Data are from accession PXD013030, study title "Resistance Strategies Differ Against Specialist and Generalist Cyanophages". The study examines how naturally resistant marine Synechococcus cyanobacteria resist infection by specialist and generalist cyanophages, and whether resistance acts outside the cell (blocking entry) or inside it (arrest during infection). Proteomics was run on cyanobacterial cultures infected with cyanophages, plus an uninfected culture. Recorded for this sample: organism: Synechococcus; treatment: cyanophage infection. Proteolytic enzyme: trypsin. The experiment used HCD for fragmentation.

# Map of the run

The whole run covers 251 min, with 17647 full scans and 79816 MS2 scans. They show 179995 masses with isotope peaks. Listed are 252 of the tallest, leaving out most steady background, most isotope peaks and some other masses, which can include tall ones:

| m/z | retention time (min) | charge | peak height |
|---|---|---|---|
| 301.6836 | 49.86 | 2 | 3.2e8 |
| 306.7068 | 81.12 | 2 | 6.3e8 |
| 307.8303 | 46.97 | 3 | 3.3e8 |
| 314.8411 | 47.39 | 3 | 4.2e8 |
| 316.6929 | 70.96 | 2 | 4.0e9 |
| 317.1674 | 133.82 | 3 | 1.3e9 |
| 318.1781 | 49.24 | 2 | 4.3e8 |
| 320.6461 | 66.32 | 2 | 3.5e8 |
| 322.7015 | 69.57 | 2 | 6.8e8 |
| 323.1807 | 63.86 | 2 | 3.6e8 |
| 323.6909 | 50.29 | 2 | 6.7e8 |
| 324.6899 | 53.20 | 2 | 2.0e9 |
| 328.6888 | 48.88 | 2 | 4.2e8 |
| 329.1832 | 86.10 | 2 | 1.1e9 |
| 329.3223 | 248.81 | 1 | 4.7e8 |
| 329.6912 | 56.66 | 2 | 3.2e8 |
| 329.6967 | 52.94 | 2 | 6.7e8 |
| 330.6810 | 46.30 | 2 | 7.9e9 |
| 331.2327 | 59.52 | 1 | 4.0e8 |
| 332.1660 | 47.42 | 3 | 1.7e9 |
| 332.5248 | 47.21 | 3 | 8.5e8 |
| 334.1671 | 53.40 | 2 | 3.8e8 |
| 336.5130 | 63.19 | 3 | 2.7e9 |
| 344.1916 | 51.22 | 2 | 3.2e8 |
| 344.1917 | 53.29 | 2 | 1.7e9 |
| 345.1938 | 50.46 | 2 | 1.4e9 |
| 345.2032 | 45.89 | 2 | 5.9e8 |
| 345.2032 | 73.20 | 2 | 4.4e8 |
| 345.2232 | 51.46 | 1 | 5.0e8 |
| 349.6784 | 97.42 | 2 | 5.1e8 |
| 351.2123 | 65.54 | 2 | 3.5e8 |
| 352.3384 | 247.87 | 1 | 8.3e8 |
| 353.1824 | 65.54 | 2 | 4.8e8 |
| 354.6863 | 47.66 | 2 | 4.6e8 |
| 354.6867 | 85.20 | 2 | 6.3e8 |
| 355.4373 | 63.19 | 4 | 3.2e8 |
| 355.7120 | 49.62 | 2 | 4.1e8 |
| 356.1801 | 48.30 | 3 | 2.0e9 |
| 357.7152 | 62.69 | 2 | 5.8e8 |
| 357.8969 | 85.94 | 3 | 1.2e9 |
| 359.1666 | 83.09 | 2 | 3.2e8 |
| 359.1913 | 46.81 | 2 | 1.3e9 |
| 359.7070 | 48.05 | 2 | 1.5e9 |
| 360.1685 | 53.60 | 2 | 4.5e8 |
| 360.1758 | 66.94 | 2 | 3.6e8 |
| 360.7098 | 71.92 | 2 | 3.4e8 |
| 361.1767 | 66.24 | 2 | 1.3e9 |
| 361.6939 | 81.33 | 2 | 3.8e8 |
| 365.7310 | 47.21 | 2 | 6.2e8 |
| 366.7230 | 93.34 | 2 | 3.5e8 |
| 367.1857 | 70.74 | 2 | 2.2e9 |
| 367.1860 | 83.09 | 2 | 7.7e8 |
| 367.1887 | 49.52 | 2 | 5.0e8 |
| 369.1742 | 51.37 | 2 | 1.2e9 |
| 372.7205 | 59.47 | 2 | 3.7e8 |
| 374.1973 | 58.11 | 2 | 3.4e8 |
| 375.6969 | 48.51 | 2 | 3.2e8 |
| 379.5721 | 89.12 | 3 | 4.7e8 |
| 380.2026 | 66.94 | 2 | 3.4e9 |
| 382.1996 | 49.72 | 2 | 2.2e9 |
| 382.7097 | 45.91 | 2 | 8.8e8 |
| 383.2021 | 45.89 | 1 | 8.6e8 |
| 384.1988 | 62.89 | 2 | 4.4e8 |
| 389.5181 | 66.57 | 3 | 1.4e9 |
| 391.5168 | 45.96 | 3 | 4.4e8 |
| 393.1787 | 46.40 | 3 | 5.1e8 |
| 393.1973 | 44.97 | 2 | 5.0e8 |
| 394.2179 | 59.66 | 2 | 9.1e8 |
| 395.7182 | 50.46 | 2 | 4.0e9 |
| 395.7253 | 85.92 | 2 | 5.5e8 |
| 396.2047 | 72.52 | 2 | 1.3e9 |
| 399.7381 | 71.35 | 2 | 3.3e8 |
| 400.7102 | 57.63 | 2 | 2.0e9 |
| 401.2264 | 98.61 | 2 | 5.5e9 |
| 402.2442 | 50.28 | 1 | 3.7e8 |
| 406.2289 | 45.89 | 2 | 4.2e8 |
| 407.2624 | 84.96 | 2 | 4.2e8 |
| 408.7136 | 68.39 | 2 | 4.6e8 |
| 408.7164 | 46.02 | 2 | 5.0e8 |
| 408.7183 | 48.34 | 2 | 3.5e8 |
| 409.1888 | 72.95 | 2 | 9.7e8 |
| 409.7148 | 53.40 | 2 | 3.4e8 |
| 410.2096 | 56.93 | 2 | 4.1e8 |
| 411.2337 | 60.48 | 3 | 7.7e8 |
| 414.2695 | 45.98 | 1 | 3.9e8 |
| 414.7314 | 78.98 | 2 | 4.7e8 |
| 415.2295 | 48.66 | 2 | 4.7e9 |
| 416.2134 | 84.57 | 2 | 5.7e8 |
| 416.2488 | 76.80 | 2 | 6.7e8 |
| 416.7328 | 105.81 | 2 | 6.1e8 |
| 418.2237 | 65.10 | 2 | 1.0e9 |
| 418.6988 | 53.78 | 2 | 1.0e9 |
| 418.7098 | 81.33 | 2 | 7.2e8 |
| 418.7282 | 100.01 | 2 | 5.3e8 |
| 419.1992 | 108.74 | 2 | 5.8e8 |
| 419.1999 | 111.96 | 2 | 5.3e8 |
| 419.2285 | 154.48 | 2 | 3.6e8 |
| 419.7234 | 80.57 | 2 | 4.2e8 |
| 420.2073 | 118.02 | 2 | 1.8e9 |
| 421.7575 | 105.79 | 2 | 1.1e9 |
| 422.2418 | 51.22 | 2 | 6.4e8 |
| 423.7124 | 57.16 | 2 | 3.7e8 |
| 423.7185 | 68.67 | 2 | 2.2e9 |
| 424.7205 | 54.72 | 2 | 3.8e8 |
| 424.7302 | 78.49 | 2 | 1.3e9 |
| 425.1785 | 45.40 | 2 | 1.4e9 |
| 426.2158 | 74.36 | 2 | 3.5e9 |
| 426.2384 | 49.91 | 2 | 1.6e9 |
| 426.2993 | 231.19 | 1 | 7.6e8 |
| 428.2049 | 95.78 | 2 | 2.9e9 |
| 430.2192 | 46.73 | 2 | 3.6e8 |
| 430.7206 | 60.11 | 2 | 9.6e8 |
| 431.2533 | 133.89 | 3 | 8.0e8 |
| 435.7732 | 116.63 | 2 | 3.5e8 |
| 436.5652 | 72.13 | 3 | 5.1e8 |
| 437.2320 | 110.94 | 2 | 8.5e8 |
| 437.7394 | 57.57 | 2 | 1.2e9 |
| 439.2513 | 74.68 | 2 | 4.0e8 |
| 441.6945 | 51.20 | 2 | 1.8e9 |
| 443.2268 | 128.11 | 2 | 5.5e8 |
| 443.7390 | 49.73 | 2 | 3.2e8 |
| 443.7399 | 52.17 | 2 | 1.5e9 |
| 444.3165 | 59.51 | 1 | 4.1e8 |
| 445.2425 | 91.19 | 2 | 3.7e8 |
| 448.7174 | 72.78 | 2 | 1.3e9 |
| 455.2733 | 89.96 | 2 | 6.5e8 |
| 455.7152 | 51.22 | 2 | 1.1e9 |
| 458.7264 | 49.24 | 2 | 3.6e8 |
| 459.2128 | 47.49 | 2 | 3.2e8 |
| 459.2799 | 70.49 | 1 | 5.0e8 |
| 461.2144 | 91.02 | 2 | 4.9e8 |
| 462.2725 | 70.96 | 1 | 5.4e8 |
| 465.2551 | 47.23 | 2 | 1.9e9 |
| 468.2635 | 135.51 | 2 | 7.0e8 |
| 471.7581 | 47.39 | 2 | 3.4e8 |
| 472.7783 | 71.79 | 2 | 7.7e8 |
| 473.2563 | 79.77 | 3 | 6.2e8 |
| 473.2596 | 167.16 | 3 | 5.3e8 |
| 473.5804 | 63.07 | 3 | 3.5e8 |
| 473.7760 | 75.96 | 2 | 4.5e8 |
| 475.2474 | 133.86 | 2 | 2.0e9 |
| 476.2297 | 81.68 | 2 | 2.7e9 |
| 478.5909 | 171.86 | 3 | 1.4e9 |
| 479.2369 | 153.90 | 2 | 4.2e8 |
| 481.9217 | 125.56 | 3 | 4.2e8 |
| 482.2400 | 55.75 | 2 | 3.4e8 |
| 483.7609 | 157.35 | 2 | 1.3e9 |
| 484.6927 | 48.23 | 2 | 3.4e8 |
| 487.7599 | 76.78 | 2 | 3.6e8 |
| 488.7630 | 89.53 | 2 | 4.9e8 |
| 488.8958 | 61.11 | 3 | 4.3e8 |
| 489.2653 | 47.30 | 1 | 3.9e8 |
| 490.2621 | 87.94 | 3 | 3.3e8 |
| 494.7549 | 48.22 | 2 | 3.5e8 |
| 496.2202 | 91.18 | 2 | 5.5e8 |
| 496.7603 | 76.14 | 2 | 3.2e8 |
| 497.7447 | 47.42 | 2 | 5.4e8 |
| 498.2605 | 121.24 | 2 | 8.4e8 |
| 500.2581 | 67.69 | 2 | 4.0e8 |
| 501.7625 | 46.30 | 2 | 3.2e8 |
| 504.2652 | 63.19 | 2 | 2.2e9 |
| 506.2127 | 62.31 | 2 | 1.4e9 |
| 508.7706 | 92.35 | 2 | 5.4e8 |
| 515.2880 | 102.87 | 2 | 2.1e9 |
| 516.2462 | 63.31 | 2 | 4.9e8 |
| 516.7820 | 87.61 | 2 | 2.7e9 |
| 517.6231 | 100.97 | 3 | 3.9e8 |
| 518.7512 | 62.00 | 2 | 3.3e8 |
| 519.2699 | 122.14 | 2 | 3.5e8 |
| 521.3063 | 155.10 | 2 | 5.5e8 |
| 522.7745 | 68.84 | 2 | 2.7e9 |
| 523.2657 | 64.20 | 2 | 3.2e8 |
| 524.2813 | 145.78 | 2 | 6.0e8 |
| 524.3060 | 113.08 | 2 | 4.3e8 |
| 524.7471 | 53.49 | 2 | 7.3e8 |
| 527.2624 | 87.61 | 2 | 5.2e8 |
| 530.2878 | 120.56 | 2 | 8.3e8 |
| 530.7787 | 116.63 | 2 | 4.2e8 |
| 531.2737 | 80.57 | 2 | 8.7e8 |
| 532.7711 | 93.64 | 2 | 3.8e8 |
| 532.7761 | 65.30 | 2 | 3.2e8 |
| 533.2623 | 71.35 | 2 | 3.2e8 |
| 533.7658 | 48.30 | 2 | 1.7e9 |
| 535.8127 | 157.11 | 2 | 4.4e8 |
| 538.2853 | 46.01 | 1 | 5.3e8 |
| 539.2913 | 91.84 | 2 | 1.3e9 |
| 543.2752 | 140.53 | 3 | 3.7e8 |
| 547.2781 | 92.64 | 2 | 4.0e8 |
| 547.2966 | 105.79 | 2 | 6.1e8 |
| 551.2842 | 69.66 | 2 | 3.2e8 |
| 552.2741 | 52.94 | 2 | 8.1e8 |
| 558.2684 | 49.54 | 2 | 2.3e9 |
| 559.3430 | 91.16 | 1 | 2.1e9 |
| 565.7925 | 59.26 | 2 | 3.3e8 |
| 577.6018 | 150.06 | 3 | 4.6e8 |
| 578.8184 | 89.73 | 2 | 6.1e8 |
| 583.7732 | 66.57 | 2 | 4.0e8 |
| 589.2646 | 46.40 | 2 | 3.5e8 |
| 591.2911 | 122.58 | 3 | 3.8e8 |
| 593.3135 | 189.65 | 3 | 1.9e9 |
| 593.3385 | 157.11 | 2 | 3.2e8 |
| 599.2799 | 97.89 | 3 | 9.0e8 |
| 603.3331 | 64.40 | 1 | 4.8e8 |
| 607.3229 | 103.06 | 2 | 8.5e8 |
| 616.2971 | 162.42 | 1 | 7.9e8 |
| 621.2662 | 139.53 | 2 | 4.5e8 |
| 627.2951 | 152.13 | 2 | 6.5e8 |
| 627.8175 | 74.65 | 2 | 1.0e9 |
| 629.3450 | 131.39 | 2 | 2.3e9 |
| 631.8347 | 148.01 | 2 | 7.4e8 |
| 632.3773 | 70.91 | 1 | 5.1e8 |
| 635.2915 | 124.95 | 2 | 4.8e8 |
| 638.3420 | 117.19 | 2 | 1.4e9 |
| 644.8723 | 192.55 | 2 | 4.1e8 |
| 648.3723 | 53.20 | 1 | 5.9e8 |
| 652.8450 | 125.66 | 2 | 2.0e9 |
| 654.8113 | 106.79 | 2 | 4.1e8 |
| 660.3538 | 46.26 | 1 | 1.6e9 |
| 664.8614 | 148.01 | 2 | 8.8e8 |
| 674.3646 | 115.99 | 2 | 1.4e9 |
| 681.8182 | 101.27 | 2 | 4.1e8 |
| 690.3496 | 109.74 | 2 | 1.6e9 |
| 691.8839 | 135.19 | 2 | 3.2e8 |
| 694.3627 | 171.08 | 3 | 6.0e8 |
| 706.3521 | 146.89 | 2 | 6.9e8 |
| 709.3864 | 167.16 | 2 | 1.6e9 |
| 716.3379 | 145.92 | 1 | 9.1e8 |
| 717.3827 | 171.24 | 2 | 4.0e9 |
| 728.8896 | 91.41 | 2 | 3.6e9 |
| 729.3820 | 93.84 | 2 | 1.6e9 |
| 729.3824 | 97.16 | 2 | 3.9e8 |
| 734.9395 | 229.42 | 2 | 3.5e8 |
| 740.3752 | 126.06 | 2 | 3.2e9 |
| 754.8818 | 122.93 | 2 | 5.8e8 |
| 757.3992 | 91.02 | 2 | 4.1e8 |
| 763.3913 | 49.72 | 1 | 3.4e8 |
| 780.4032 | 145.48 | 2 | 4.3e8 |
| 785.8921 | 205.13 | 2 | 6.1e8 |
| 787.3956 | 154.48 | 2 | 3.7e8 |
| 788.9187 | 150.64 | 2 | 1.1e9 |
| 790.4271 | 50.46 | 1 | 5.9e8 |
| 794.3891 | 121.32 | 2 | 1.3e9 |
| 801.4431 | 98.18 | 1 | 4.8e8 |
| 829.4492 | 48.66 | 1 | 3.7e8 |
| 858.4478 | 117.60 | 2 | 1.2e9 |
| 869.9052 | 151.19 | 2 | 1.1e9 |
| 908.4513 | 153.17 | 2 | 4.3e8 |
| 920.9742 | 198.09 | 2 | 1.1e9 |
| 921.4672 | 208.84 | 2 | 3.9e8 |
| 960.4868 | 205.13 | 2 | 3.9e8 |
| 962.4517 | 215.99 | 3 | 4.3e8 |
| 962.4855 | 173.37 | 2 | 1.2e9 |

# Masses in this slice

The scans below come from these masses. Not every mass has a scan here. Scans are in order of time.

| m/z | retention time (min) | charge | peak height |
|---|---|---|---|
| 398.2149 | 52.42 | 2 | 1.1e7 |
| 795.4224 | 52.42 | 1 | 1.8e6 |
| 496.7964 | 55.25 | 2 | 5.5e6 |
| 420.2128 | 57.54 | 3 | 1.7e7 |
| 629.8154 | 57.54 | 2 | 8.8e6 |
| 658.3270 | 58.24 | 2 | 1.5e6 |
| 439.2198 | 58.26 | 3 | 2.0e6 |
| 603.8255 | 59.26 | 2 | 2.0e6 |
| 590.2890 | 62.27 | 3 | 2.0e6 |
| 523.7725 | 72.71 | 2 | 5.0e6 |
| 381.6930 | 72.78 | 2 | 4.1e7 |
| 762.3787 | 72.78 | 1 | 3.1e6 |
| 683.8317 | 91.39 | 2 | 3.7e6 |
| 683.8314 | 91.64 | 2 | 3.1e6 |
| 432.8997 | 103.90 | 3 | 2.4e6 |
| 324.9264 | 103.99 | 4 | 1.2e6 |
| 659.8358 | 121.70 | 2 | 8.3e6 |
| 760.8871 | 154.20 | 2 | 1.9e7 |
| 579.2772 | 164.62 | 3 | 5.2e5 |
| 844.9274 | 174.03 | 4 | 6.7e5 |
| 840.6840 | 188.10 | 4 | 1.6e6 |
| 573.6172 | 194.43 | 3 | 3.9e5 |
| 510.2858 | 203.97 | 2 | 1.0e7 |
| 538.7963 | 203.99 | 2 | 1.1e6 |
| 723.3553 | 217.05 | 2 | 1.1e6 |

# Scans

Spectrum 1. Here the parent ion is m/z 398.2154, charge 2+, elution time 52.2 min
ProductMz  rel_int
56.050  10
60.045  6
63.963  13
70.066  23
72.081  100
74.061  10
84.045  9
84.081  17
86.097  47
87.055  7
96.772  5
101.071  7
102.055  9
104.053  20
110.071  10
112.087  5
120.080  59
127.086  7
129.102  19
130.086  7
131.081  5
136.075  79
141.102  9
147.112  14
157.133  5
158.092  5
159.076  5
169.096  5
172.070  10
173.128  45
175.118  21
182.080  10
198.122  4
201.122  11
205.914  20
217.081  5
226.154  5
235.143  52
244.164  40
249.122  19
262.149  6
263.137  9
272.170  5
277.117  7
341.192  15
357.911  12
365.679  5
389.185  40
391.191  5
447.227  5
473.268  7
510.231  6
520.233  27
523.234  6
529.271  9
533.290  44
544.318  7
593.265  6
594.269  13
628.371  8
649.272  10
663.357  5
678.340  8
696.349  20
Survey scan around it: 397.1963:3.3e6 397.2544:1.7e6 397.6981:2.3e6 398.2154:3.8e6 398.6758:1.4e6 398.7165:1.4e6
Interpreted peaks: Imm-S = 60.045; Imm-P = 70.066; Imm-V = 72.081; Imm-T = 74.061; Imm-K-NH3 = 84.081; y1-H2O = 129.102; y1-NH3 = 130.086; Imm-Y = 136.075; y1 = 147.112; y2-H2O = 226.154; a2 = 235.143; y2 = 244.164; b2 = 263.137; y5 = 533.290; y6-H2O = 678.340; y6 = 696.349
Leading candidate: VYTSTPK
Confidence: very strong

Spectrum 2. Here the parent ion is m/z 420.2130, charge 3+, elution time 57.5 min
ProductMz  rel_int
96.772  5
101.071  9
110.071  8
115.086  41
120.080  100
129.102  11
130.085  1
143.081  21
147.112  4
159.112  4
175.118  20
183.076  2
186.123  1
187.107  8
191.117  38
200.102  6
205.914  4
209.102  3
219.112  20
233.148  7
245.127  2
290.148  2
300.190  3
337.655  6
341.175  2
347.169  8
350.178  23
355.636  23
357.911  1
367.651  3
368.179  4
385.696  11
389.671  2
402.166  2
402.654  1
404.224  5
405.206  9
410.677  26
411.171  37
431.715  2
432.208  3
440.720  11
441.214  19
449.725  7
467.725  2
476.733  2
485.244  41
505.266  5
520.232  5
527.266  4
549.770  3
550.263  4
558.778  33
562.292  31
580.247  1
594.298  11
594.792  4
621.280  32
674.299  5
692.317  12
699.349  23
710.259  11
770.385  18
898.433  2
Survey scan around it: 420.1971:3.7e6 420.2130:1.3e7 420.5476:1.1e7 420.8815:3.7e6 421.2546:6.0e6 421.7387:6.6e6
Interpreted peaks: Imm-Q = 101.071; Imm-H = 110.071; a2 = 115.086; Imm-F = 120.080; b2 = 143.081; y1 = 175.118; int. AF-CO = 191.117; int. AQ = 200.102; int. AH = 209.102; int. AF = 219.112; b3 = 290.148; y7-H2O²⁺ = 341.175; int. FAQ = 347.169; y7²⁺ = 350.178; y8²⁺ = 385.696; y4 = 404.224; y9-H2O²⁺ = 440.720; y9-NH3²⁺ = 441.214; y9²⁺ = 449.725; y10-NH3²⁺ = 476.733; y10²⁺ = 485.244; y5 = 505.266; y11-H2O²⁺ = 549.770; y11-NH3²⁺ = 550.263; y11²⁺ = 558.778; y6 = 562.292; y12²⁺ = 594.298; y7 = 699.349; y8 = 770.385
Leading candidate: AAFAQAHGTAASR
Confidence: very strong

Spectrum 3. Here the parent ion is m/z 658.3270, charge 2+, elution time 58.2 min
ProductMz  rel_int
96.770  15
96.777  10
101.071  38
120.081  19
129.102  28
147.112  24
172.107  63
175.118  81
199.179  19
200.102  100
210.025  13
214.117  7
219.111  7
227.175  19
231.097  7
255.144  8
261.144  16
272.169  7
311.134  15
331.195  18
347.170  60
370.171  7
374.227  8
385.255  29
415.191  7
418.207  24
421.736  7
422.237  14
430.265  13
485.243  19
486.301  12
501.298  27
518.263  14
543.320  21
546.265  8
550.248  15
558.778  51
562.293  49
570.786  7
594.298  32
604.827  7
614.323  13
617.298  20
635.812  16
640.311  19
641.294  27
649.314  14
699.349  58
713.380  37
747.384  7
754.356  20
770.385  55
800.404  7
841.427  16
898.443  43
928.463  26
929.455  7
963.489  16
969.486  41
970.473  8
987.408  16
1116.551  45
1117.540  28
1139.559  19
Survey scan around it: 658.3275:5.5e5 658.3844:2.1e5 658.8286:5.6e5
Relative to scan 2, the neutral mass is about 57.02 Da heavier. Recurring here: scan 2's y1, y6, y7, y8, y10²⁺, y11²⁺ and y12²⁺. Shifted by that mass: that scan's b2 to 200.102, b3 to 347.170.
Interpreted peaks: a1 = 101.071; Imm-F = 120.081; a2 = 172.107; y1 = 175.118; b2 = 200.102; int. AF = 219.111; b3 = 347.170; b4 = 418.207; y10²⁺ = 485.243; b5 = 546.265; y11²⁺ = 558.778; y6 = 562.293; y12²⁺ = 594.298; b6 = 617.298; precursor-H2O²⁺ = 649.314; y7 = 699.349; b7 = 754.356; y8 = 770.385; y9 = 898.443; y10 = 969.486; y11 = 1116.551
Leading candidate: [Carbamidomethyl]-AAFAQAHGTAASR
Confidence: strong

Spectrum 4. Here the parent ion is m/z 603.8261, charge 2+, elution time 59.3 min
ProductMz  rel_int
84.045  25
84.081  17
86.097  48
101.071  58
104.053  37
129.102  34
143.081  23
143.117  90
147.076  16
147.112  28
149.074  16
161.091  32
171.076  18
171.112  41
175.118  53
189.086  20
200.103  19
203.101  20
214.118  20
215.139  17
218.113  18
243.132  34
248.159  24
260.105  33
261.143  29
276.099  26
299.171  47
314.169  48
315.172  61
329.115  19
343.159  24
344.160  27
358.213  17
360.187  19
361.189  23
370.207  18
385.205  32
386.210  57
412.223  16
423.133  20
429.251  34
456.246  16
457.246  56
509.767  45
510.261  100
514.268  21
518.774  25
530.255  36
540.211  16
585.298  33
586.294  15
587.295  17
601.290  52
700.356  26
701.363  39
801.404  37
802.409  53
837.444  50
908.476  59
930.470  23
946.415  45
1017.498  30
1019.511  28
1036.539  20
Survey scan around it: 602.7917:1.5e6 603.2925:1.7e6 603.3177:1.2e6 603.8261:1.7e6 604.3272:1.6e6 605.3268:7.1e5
Interpreted peaks: Imm-E-H2O = 84.045; Imm-K-NH3 = 84.081; Imm-Q = 101.071; y1-H2O = 129.102; a2 = 143.117; y1 = 147.112; b2 = 171.112; y2 = 248.159; b3 = 299.171; b4 = 370.207; y8-H2O²⁺ = 509.767; y8-NH3²⁺ = 510.261; y8²⁺ = 518.774; y6 = 837.444; y7 = 908.476; y8-NH3 = 1019.511; y8 = 1036.539
Leading candidate: AVQAFQK[Carbamidomethyl]ETK
Confidence: weak
Other possibilities: AVQAFQKE[Carbamidomethyl]TK (very weak)
The doubt is over which residue is modified.

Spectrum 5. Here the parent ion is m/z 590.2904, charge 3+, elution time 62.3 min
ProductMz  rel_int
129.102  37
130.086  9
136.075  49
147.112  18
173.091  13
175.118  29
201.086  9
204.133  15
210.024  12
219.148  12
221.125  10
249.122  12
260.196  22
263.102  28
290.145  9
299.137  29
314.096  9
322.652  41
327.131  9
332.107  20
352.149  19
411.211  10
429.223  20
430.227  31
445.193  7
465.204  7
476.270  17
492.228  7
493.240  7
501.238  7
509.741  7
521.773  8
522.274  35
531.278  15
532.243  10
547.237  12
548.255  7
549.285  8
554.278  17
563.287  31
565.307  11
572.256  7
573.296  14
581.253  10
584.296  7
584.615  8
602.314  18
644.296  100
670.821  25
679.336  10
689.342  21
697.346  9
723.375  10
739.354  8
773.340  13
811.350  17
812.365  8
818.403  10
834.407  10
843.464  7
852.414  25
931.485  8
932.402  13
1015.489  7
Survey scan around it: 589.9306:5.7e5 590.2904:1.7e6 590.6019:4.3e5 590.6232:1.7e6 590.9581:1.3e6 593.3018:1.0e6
Interpreted peaks: Imm-Y = 136.075; y1 = 175.118; y2 = 290.145; y6²⁺ = 322.652; b3-H2O = 411.211; b3 = 429.223; y13³⁺ = 493.240; b9-H2O²⁺ = 554.278; b9²⁺ = 563.287; precursor-NH3³⁺ = 584.615; y6 = 644.296; y12²⁺ = 670.821; int. PDINKE = 697.346; y13²⁺ = 739.354; y7 = 773.340; y14-NH3²⁺ = 812.365
Leading candidate: KYHPDINKEPGAEDR
Confidence: very strong

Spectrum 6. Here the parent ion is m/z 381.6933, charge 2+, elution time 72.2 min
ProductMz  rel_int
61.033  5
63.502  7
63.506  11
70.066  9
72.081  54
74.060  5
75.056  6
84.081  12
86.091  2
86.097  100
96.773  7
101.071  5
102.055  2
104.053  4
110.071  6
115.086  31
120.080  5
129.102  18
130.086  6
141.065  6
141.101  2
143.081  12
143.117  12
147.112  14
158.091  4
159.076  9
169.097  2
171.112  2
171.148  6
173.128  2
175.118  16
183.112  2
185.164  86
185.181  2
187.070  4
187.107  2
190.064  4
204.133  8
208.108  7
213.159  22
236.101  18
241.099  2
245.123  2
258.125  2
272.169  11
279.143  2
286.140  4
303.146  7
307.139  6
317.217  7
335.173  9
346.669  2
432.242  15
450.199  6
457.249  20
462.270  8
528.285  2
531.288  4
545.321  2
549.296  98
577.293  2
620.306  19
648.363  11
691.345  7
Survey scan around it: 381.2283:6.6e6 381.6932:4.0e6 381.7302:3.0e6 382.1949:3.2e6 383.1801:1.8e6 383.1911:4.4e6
Interpreted peaks: Imm-K-NH3 = 84.081; Imm-L/I = 86.097; Imm-M = 104.053; a2 = 115.086; y1-H2O = 129.102; y1-NH3 = 130.086; b2 = 143.081; y1 = 147.112; y2-NH3 = 187.107; y2 = 204.133; int. GLD = 286.140; y3 = 335.173; y4 = 450.199; y6 = 620.306; y7 = 691.345
Leading candidate: AAGLDMGK
Confidence: very strong

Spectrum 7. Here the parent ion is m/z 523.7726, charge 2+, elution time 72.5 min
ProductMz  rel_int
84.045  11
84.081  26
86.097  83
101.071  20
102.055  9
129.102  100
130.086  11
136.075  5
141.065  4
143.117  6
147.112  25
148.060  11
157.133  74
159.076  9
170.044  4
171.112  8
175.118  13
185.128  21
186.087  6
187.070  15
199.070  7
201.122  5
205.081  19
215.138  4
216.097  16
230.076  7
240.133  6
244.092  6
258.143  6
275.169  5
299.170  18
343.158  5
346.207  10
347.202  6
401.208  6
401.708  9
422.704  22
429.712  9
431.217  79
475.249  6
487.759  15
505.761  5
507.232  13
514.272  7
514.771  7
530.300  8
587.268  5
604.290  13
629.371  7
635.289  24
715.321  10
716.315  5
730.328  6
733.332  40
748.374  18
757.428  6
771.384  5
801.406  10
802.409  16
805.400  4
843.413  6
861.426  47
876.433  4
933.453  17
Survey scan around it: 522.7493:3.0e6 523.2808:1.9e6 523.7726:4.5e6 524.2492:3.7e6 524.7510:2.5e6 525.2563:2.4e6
Interpreted peaks: Imm-Q-NH3 = 84.045; Imm-L/I = 86.097; Imm-Q = 101.071; a2 = 143.117; b2 = 171.112; y1 = 175.118; b3 = 299.170; y3 = 347.202; y7-H2O²⁺ = 429.712; y4 = 507.232; precursor-H2O²⁺ = 514.771; y5 = 635.289; y6 = 748.374; b7 = 771.384; y7 = 876.433; y8 = 933.453
Leading candidate: IGQIQC[Carbamidomethyl]ATR
Confidence: very strong

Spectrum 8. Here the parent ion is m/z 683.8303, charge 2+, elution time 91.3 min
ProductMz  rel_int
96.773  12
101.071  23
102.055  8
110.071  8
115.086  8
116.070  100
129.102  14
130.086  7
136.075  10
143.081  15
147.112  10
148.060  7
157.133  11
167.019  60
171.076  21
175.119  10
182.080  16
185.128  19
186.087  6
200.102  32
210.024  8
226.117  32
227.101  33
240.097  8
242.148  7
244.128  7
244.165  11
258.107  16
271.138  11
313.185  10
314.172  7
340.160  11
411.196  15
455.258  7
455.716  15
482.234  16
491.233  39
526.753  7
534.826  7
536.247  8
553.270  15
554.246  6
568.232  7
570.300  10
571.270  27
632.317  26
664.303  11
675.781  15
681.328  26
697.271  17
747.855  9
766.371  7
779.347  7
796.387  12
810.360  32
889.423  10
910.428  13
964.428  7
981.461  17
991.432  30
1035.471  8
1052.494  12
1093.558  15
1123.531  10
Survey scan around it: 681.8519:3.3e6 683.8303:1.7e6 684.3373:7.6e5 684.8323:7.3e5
Interpreted peaks: Imm-Q = 101.071; Imm-E = 102.055; y1 = 116.070; a2 = 157.133; b2 = 185.128; y2-H2O = 226.117; y2-NH3 = 227.101; y2 = 244.128; int. AAQ = 271.138; b3 = 314.172; int. PQN = 340.160; int. PQNA = 411.196; int. PQNAA = 482.234; int. PQNAAA = 553.270; b5-NH3 = 554.246; b5 = 571.270; b7-NH3 = 779.347; b7 = 796.387; b8 = 910.428; b9-NH3 = 964.428; b9 = 981.461; b10-NH3 = 1035.471; b10 = 1052.494; b11 = 1123.531
Leading candidate: ALEQEPQNAAAQP
Confidence: very strong

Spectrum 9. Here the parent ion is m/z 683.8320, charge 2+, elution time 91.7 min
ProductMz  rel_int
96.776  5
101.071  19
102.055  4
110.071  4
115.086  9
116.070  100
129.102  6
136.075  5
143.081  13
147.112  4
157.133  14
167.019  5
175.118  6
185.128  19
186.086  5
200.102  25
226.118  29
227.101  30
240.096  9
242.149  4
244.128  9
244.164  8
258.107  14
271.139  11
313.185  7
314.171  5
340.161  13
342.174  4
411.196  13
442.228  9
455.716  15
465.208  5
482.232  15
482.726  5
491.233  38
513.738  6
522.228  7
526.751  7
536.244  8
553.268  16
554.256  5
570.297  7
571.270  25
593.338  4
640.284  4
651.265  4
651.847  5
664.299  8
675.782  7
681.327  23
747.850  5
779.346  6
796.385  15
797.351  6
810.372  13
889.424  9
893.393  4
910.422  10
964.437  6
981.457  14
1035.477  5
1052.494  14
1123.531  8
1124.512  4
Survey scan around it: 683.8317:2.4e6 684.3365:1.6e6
The same precursor as scan 8 and at about the same time. Recurring here: scan 8's b5, b7, b8, b9, b10, b11, y1 and y2.
Interpreted peaks: Imm-Q = 101.071; Imm-E = 102.055; int. AA-CO = 115.086; y1 = 116.070; int. AA = 143.081; a2 = 157.133; b2 = 185.128; int. NA = 186.086; int. AQ = 200.102; y2-H2O = 226.118; y2-NH3 = 227.101; int. EQ-H2O = 240.096; y2 = 244.128; int. EQ = 258.107; int. AAQ = 271.139; b3 = 314.171; int. PQN = 340.161; int. AAAQ = 342.174; int. PQNA = 411.196; b4 = 442.228; int. PQNAA = 482.232; int. PQNAAA = 553.268; b5 = 571.270; b7-NH3 = 779.346; b7 = 796.385; b8-NH3 = 893.393; b8 = 910.422; b9-NH3 = 964.437; b9 = 981.457; b10-NH3 = 1035.477; b10 = 1052.494; b11 = 1123.531
Leading candidate: ALEQEPQNAAAQP
Confidence: very strong

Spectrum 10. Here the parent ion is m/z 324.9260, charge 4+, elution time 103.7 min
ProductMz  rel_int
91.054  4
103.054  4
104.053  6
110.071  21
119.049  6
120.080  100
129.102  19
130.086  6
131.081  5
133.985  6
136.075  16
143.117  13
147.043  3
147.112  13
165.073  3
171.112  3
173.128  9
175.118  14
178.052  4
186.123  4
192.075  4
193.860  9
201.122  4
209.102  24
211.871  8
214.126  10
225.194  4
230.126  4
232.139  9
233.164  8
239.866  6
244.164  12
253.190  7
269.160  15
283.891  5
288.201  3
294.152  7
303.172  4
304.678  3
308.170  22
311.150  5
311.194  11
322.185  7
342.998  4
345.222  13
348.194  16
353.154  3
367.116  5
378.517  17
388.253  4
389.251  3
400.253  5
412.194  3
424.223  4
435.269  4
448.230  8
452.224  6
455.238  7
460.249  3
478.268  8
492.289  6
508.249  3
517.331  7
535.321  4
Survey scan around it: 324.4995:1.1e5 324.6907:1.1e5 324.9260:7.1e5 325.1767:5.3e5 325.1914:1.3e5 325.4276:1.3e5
Interpreted peaks: Imm-H = 110.071; Imm-F = 120.080; y1-H2O = 129.102; y1-NH3 = 130.086; y1 = 147.112; b2 = 209.102; y2 = 244.164; y5²⁺ = 269.160; int. HGV = 294.152; y6²⁺ = 304.678; b3 = 308.170; y7²⁺ = 348.194; int. SAHG = 353.154; y4 = 400.253; b4 = 455.238
Leading candidate: AHVFFSAHGVPK
Confidence: very strong

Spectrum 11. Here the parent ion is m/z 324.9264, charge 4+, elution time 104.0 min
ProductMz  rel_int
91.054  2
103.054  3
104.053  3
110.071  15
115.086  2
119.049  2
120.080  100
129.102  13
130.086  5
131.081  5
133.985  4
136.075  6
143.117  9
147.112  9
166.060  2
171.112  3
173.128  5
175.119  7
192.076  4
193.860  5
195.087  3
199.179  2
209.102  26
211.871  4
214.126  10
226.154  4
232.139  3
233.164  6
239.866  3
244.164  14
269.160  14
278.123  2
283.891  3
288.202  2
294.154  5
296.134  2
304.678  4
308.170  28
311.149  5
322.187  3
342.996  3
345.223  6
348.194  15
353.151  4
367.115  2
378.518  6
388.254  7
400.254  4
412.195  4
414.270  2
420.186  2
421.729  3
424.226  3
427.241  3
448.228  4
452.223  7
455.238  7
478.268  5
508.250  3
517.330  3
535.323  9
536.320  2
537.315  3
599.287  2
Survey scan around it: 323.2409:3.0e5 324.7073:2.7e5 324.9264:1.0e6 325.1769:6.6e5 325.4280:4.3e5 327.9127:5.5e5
Same precursor as scan 10 and at about the same time. Shared peaks include that scan's b3, b4, y1, y2, y4, y5²⁺, y6²⁺ and y7²⁺.
Interpreted peaks: Imm-H = 110.071; Imm-F = 120.080; y1-H2O = 129.102; y1-NH3 = 130.086; y1 = 147.112; int. HG = 195.087; b2 = 209.102; y2-H2O = 226.154; y2 = 244.164; y5²⁺ = 269.160; int. SAH-H2O = 278.123; int. HGV = 294.154; int. SAH = 296.134; y6²⁺ = 304.678; b3 = 308.170; y7²⁺ = 348.194; y4 = 400.254; y8²⁺ = 421.729; a4 = 427.241; b4 = 455.238; y5 = 537.315
Leading candidate: AHVFFSAHGVPK
Confidence: very strong

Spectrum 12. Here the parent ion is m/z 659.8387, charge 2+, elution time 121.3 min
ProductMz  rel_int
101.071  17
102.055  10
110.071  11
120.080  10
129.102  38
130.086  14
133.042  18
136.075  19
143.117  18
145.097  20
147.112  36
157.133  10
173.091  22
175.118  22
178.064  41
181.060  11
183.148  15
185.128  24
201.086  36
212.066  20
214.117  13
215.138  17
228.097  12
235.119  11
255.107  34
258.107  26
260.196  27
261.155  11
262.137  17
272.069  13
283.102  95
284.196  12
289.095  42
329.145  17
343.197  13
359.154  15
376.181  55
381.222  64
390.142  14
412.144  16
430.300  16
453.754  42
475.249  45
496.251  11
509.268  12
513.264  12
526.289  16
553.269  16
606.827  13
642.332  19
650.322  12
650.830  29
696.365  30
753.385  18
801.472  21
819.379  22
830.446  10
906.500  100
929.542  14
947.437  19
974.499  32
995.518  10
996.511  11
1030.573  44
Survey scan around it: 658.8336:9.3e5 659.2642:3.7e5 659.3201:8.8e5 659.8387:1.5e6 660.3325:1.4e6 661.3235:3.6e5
Interpreted peaks: Imm-Q = 101.071; Imm-E = 102.055; y1-H2O = 129.102; y1-NH3 = 130.086; a1 = 133.042; y1 = 147.112; y2 = 260.196; b2-NH3 = 272.069; b2 = 289.095; b3 = 390.142; y4 = 430.300; precursor-H2O²⁺ = 650.830; y7 = 801.472; y9 = 1030.573
Leading candidate: C[Carbamidomethyl]QTQEEIAVLK
Confidence: very strong

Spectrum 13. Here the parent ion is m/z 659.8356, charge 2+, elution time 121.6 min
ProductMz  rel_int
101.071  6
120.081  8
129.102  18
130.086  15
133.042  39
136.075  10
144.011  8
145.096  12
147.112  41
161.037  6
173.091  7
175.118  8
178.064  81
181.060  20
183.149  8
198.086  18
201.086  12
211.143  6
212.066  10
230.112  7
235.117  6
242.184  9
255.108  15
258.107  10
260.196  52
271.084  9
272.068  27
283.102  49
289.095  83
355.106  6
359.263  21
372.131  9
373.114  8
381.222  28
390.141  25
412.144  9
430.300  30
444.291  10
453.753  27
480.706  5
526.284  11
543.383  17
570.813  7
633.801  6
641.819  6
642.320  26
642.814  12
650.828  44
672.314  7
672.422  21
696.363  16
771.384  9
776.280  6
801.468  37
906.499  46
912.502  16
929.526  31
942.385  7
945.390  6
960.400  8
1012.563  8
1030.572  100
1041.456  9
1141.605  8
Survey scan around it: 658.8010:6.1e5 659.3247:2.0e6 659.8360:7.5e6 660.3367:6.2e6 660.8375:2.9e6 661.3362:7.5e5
The same precursor as scan 12 and at about the same time. Shared peaks include that scan's b2, b3, y1, y2, y4, y7 and y9.
Interpreted peaks: Imm-Q = 101.071; y1-H2O = 129.102; y1-NH3 = 130.086; a1 = 133.042; y1 = 147.112; int. QT = 230.112; y2-H2O = 242.184; int. QE = 258.107; y2 = 260.196; b2-H2O = 271.084; b2-NH3 = 272.068; b2 = 289.095; y3 = 359.263; b3-H2O = 372.131; b3-NH3 = 373.114; b3 = 390.141; y4 = 430.300; y5 = 543.383; y10-H2O²⁺ = 570.813; precursor-H2O²⁺ = 650.828; y6 = 672.422; b6 = 776.280; y7 = 801.468; y8-NH3 = 912.502; y8 = 929.526; b8-H2O = 942.385; b8 = 960.400; y9-H2O = 1012.563; y9 = 1030.572; b9-H2O = 1041.456; y10-NH3 = 1141.605
Leading candidate: C[Carbamidomethyl]QTQEEIAVLK
Confidence: very strong

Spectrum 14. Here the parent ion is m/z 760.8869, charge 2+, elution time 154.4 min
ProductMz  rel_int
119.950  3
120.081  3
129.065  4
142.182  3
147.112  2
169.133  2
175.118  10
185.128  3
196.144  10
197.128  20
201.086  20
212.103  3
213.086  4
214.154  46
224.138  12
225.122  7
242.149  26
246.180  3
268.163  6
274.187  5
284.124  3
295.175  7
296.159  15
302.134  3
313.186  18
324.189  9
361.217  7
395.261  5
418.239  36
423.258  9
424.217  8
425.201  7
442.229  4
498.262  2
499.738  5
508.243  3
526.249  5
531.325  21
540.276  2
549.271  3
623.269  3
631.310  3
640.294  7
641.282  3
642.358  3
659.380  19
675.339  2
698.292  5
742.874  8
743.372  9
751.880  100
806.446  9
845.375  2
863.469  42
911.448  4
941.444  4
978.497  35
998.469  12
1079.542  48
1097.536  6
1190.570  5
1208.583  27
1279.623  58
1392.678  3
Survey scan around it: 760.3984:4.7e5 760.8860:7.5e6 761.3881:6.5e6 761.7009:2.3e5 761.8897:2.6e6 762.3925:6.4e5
Interpreted peaks: Imm-F = 120.081; y1 = 175.118; int. LA = 185.128; int. AE = 201.086; a2 = 214.154; b2-H2O = 224.138; b2-NH3 = 225.122; b2 = 242.149; y2 = 274.187; int. AET-H2O = 284.124; b3-H2O = 295.175; b3-NH3 = 296.159; int. AET = 302.134; b3 = 313.186; y3 = 361.217; y4 = 418.239; b4-H2O = 424.217; b4-NH3 = 425.201; b4 = 442.229; b5-NH3 = 526.249; y5 = 531.325; y10²⁺ = 540.276; y12-H2O²⁺ = 631.310; b6-H2O = 640.294; y6-NH3 = 642.358; y6 = 659.380; b7-NH3 = 698.292; precursor-H2O²⁺ = 751.880; y7 = 806.446; y8 = 863.469; y9 = 978.497; y10 = 1079.542; y11-H2O = 1190.570; y11 = 1208.583; y12 = 1279.623
Leading candidate: QLAETDGFQLGSVR
Confidence: very strong

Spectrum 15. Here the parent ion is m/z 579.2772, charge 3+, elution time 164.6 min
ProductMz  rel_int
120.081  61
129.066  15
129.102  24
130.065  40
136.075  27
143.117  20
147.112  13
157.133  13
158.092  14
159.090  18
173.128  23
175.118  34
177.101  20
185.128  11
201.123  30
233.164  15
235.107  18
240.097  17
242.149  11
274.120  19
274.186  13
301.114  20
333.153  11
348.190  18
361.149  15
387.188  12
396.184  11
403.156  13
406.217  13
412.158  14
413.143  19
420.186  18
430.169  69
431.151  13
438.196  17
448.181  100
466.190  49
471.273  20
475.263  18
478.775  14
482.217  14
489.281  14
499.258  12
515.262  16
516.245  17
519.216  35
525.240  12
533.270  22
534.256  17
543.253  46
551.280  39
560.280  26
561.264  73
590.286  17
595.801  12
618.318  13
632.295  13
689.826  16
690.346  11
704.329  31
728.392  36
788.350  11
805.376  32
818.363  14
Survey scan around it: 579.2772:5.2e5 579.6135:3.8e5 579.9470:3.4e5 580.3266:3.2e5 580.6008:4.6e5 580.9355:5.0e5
Interpreted peaks: Imm-F = 120.081; y1-NH3 = 158.092; y1 = 175.118; b2-H2O = 240.097; b4-H2O = 396.184; y10²⁺ = 595.801; y12²⁺ = 689.826; y6 = 728.392
Leading candidate: EQVGMFDISHM[Oxidation]GVLR picked at isotope +1
Confidence: very weak

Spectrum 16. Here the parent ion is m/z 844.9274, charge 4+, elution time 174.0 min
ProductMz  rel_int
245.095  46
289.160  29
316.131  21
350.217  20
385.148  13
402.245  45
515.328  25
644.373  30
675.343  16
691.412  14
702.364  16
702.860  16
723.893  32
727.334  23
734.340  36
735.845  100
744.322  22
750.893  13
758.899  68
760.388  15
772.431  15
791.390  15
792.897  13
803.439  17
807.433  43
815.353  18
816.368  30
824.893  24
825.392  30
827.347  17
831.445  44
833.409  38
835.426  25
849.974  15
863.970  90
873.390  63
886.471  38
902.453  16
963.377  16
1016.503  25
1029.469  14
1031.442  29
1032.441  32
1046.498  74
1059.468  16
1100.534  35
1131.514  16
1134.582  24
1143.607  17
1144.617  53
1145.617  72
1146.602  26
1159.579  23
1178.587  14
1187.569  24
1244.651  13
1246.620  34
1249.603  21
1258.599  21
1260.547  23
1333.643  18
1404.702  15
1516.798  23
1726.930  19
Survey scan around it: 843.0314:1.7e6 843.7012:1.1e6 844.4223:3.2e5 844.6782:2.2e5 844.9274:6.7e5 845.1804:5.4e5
Interpreted peaks: y2 = 289.160; int. PM[Oxidation]A = 316.131; b3 = 350.217; y3 = 402.245; y4 = 515.328; y5 = 644.373; b6 = 691.412; b12²⁺ = 702.364; y12²⁺ = 702.860; b13²⁺ = 758.899; y6 = 772.431; y27⁴⁺ = 791.390; y14-CH4SO²⁺ = 792.897; b14²⁺ = 807.433; y14-NH3²⁺ = 816.368; y14²⁺ = 824.893; y14²⁺+i = 825.392; b15²⁺ = 863.970; y7 = 886.471; y8-NH3 = 1029.469; y8 = 1046.498; y9 = 1159.579; y10 = 1246.620; y11 = 1333.643; y12 = 1404.702; b13 = 1516.798; b15 = 1726.930
Leading candidate: VLHLVEKPEQDDLPLPM[Oxidation]ASSLC[Carbamidomethyl]NQEIINR picked at isotope +2
Confidence: strong

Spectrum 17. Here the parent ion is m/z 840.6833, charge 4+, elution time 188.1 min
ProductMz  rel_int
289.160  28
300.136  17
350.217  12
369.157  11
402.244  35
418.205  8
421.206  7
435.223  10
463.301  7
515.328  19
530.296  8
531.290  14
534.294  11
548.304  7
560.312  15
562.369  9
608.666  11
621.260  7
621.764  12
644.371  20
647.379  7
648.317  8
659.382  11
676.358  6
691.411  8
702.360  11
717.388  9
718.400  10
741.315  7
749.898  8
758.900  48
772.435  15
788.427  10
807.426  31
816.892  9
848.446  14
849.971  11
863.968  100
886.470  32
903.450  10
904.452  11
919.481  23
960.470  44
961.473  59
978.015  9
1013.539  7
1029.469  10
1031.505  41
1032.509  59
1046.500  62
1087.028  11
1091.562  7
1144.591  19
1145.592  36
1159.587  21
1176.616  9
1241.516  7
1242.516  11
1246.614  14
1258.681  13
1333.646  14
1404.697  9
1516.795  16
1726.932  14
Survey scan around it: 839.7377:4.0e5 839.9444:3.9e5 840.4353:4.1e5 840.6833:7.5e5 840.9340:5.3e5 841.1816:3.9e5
Interpreted peaks: y2 = 289.160; int. PMA = 300.136; b3 = 350.217; y3 = 402.244; y7-NH3²⁺ = 435.223; b4 = 463.301; y4 = 515.328; b5 = 562.369; b16³⁺ = 608.666; y5 = 644.371; b6 = 691.411; b12²⁺ = 702.360; b13-H2O²⁺ = 749.898; b13²⁺ = 758.900; y6 = 772.435; b14²⁺ = 807.426; y14²⁺ = 816.892; b15²⁺ = 863.968; y7 = 886.470; b17²⁺ = 978.015; b18²⁺ = 1013.539; y8-NH3 = 1029.469; y8 = 1046.500; b20-H2O²⁺ = 1091.562; y9 = 1159.587; y10 = 1246.614; y11 = 1333.646; b13 = 1516.795; b15 = 1726.932
Leading candidate: VLHLVEKPEQDDLPLPMASSLC[Carbamidomethyl]NQEIINR picked at isotope +1
Confidence: very strong

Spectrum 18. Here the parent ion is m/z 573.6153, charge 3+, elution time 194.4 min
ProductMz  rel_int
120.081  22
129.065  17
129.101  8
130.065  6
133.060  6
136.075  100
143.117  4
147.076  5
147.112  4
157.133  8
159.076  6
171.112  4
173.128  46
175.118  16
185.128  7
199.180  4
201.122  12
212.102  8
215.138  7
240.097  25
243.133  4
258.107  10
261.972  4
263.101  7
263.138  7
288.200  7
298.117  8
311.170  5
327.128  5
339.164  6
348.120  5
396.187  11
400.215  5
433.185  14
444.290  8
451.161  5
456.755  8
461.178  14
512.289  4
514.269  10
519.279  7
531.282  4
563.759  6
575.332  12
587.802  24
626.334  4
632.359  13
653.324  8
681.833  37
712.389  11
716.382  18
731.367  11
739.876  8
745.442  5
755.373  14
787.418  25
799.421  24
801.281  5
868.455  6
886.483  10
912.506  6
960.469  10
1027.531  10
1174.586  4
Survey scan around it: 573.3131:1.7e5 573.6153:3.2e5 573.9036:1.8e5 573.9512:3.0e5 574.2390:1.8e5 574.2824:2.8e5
Interpreted peaks: Imm-F = 120.081; y1 = 175.118; b2-H2O = 240.097; b2 = 258.107; y2 = 288.200; b3-H2O = 339.164; b4-H2O = 396.187; y7²⁺ = 400.215; y4 = 444.290; int. GMFD = 451.161; y8²⁺ = 456.755; y9²⁺ = 514.269; y5 = 575.332; y10²⁺ = 587.802; y11²⁺ = 653.324; y12²⁺ = 681.833; y6 = 712.389; y13²⁺ = 731.367; y7 = 799.421; y8 = 912.506; y9 = 1027.531
Leading candidate: EQVGMFDISHMGVLR
Confidence: very strong

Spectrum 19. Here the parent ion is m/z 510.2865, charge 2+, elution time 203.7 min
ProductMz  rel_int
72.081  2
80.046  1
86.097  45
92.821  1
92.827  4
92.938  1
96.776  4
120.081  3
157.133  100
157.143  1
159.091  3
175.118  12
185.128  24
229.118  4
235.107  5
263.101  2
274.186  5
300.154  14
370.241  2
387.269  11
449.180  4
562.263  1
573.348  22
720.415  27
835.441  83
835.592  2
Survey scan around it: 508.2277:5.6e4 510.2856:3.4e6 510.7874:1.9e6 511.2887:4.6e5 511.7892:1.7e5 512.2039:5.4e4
Interpreted peaks: Imm-V = 72.081; Imm-L/I = 86.097; Imm-F = 120.081; a2 = 157.133; Imm-W = 159.091; y1 = 175.118; b2 = 185.128; int. ID = 229.118; int. DF-CO = 235.107; int. DF = 263.101; y2 = 274.186; b3 = 300.154; y3-NH3 = 370.241; y3 = 387.269; int. DFW = 449.180; int. IDFW = 562.263; y4 = 573.348; y5 = 720.415; y6 = 835.441
Leading candidate: AIDFWLVR
Confidence: very strong

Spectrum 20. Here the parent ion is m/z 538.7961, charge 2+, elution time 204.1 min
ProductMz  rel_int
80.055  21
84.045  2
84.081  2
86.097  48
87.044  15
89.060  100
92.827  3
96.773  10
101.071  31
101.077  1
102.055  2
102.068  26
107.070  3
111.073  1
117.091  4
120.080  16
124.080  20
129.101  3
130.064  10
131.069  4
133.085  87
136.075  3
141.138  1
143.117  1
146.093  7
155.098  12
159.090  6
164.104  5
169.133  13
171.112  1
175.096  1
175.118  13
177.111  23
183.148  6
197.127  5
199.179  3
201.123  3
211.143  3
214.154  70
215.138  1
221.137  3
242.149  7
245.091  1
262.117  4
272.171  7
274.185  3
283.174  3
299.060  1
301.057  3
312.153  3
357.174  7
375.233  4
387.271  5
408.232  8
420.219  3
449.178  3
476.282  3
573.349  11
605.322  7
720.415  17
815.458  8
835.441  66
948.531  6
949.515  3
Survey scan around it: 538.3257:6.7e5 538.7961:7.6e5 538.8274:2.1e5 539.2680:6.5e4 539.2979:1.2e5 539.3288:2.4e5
Relative to scan 19, the neutral mass is about 57.02 Da heavier. Shared peaks include that scan's y1, y2, y3, y4, y5 and y6. Shifted by that mass: scan 19's b2 to 242.149, b3 to 357.174.
Interpreted peaks: Imm-L/I = 86.097; a1 = 101.071; Imm-F = 120.080; Imm-W = 159.090; y1 = 175.118; a2 = 214.154; b2 = 242.149; y2 = 274.185; b3 = 357.174; y3 = 387.271; int. DFW = 449.178; y4 = 573.349; y5 = 720.415; y6 = 835.441; y7 = 948.531
Leading candidate: [Carbamidomethyl]-AIDFWLVR
Confidence: strong

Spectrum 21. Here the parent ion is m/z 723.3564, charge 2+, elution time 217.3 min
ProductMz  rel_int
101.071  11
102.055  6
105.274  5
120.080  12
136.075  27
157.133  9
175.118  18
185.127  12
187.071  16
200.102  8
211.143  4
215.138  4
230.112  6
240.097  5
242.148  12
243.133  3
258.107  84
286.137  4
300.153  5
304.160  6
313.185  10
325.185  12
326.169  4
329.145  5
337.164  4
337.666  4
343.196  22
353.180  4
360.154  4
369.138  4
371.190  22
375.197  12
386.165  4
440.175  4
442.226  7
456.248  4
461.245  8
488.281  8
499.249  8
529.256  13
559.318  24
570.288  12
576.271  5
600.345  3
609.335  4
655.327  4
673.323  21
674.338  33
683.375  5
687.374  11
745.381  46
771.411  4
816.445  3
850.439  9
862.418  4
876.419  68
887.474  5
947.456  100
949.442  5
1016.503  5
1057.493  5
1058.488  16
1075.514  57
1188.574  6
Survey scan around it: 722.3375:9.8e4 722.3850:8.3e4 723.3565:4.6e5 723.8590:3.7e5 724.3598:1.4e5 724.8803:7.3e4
Interpreted peaks: Imm-Q = 101.071; Imm-E = 102.055; int. AL-CO = 157.133; y1 = 175.118; int. AL = 185.127; b2 = 187.071; int. QA = 200.102; a3 = 230.112; b3-H2O = 240.097; b3 = 258.107; int. DAL = 300.153; y2 = 304.160; int. ALQ = 313.185; a4 = 343.196; b4-H2O = 353.180; b4 = 371.190; y3 = 375.197; y4 = 488.281; b5 = 499.249; y10-H2O²⁺ = 529.256; y5 = 559.318; b6 = 570.288; y6 = 674.338; y7 = 745.381; y8 = 876.419; y9 = 947.456; y10-NH3 = 1058.488; y10 = 1075.514
Leading candidate: ADALQAMADALAER
Confidence: very strong
Probably co-isolated: LGASLTEVPFDAIYSSPLQR, charge 3, m/z 722.05; its peaks: b3 = 242.148; y5 = 600.345; y6 = 687.374; y7 = 850.439

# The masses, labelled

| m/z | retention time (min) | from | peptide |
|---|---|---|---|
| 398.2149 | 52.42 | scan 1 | VYTSTPK |
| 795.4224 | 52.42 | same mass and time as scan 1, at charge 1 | VYTSTPK |
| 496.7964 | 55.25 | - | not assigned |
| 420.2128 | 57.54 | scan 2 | AAFAQAHGTAASR |
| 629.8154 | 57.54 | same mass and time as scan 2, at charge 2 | AAFAQAHGTAASR |
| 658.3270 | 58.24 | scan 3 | [Carbamidomethyl]-AAFAQAHGTAASR |
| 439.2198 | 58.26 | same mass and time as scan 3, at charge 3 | [Carbamidomethyl]-AAFAQAHGTAASR |
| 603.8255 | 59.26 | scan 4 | AVQAFQK[Carbamidomethyl]ETK (uncertain) |
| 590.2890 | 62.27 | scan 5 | KYHPDINKEPGAEDR |
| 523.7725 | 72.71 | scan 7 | IGQIQC[Carbamidomethyl]ATR |
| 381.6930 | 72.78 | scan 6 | AAGLDMGK |
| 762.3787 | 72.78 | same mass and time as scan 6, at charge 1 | AAGLDMGK |
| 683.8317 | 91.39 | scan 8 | ALEQEPQNAAAQP |
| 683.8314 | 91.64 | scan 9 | ALEQEPQNAAAQP |
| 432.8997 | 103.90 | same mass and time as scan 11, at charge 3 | AHVFFSAHGVPK |
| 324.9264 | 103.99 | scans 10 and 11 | AHVFFSAHGVPK |
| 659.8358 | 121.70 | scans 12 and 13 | C[Carbamidomethyl]QTQEEIAVLK |
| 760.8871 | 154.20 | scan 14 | QLAETDGFQLGSVR |
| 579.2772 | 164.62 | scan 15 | EQVGMFDISHM[Oxidation]GVLR picked at isotope +1 (only a guess) |
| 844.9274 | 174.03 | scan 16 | VLHLVEKPEQDDLPLPM[Oxidation]ASSLC[Carbamidomethyl]NQEIINR picked at isotope +2 |
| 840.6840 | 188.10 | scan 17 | VLHLVEKPEQDDLPLPMASSLC[Carbamidomethyl]NQEIINR picked at isotope +1 |
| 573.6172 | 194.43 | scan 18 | EQVGMFDISHMGVLR |
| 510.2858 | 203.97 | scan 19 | AIDFWLVR |
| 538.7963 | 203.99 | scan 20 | [Carbamidomethyl]-AIDFWLVR |
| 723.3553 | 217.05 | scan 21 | ADALQAMADALAER |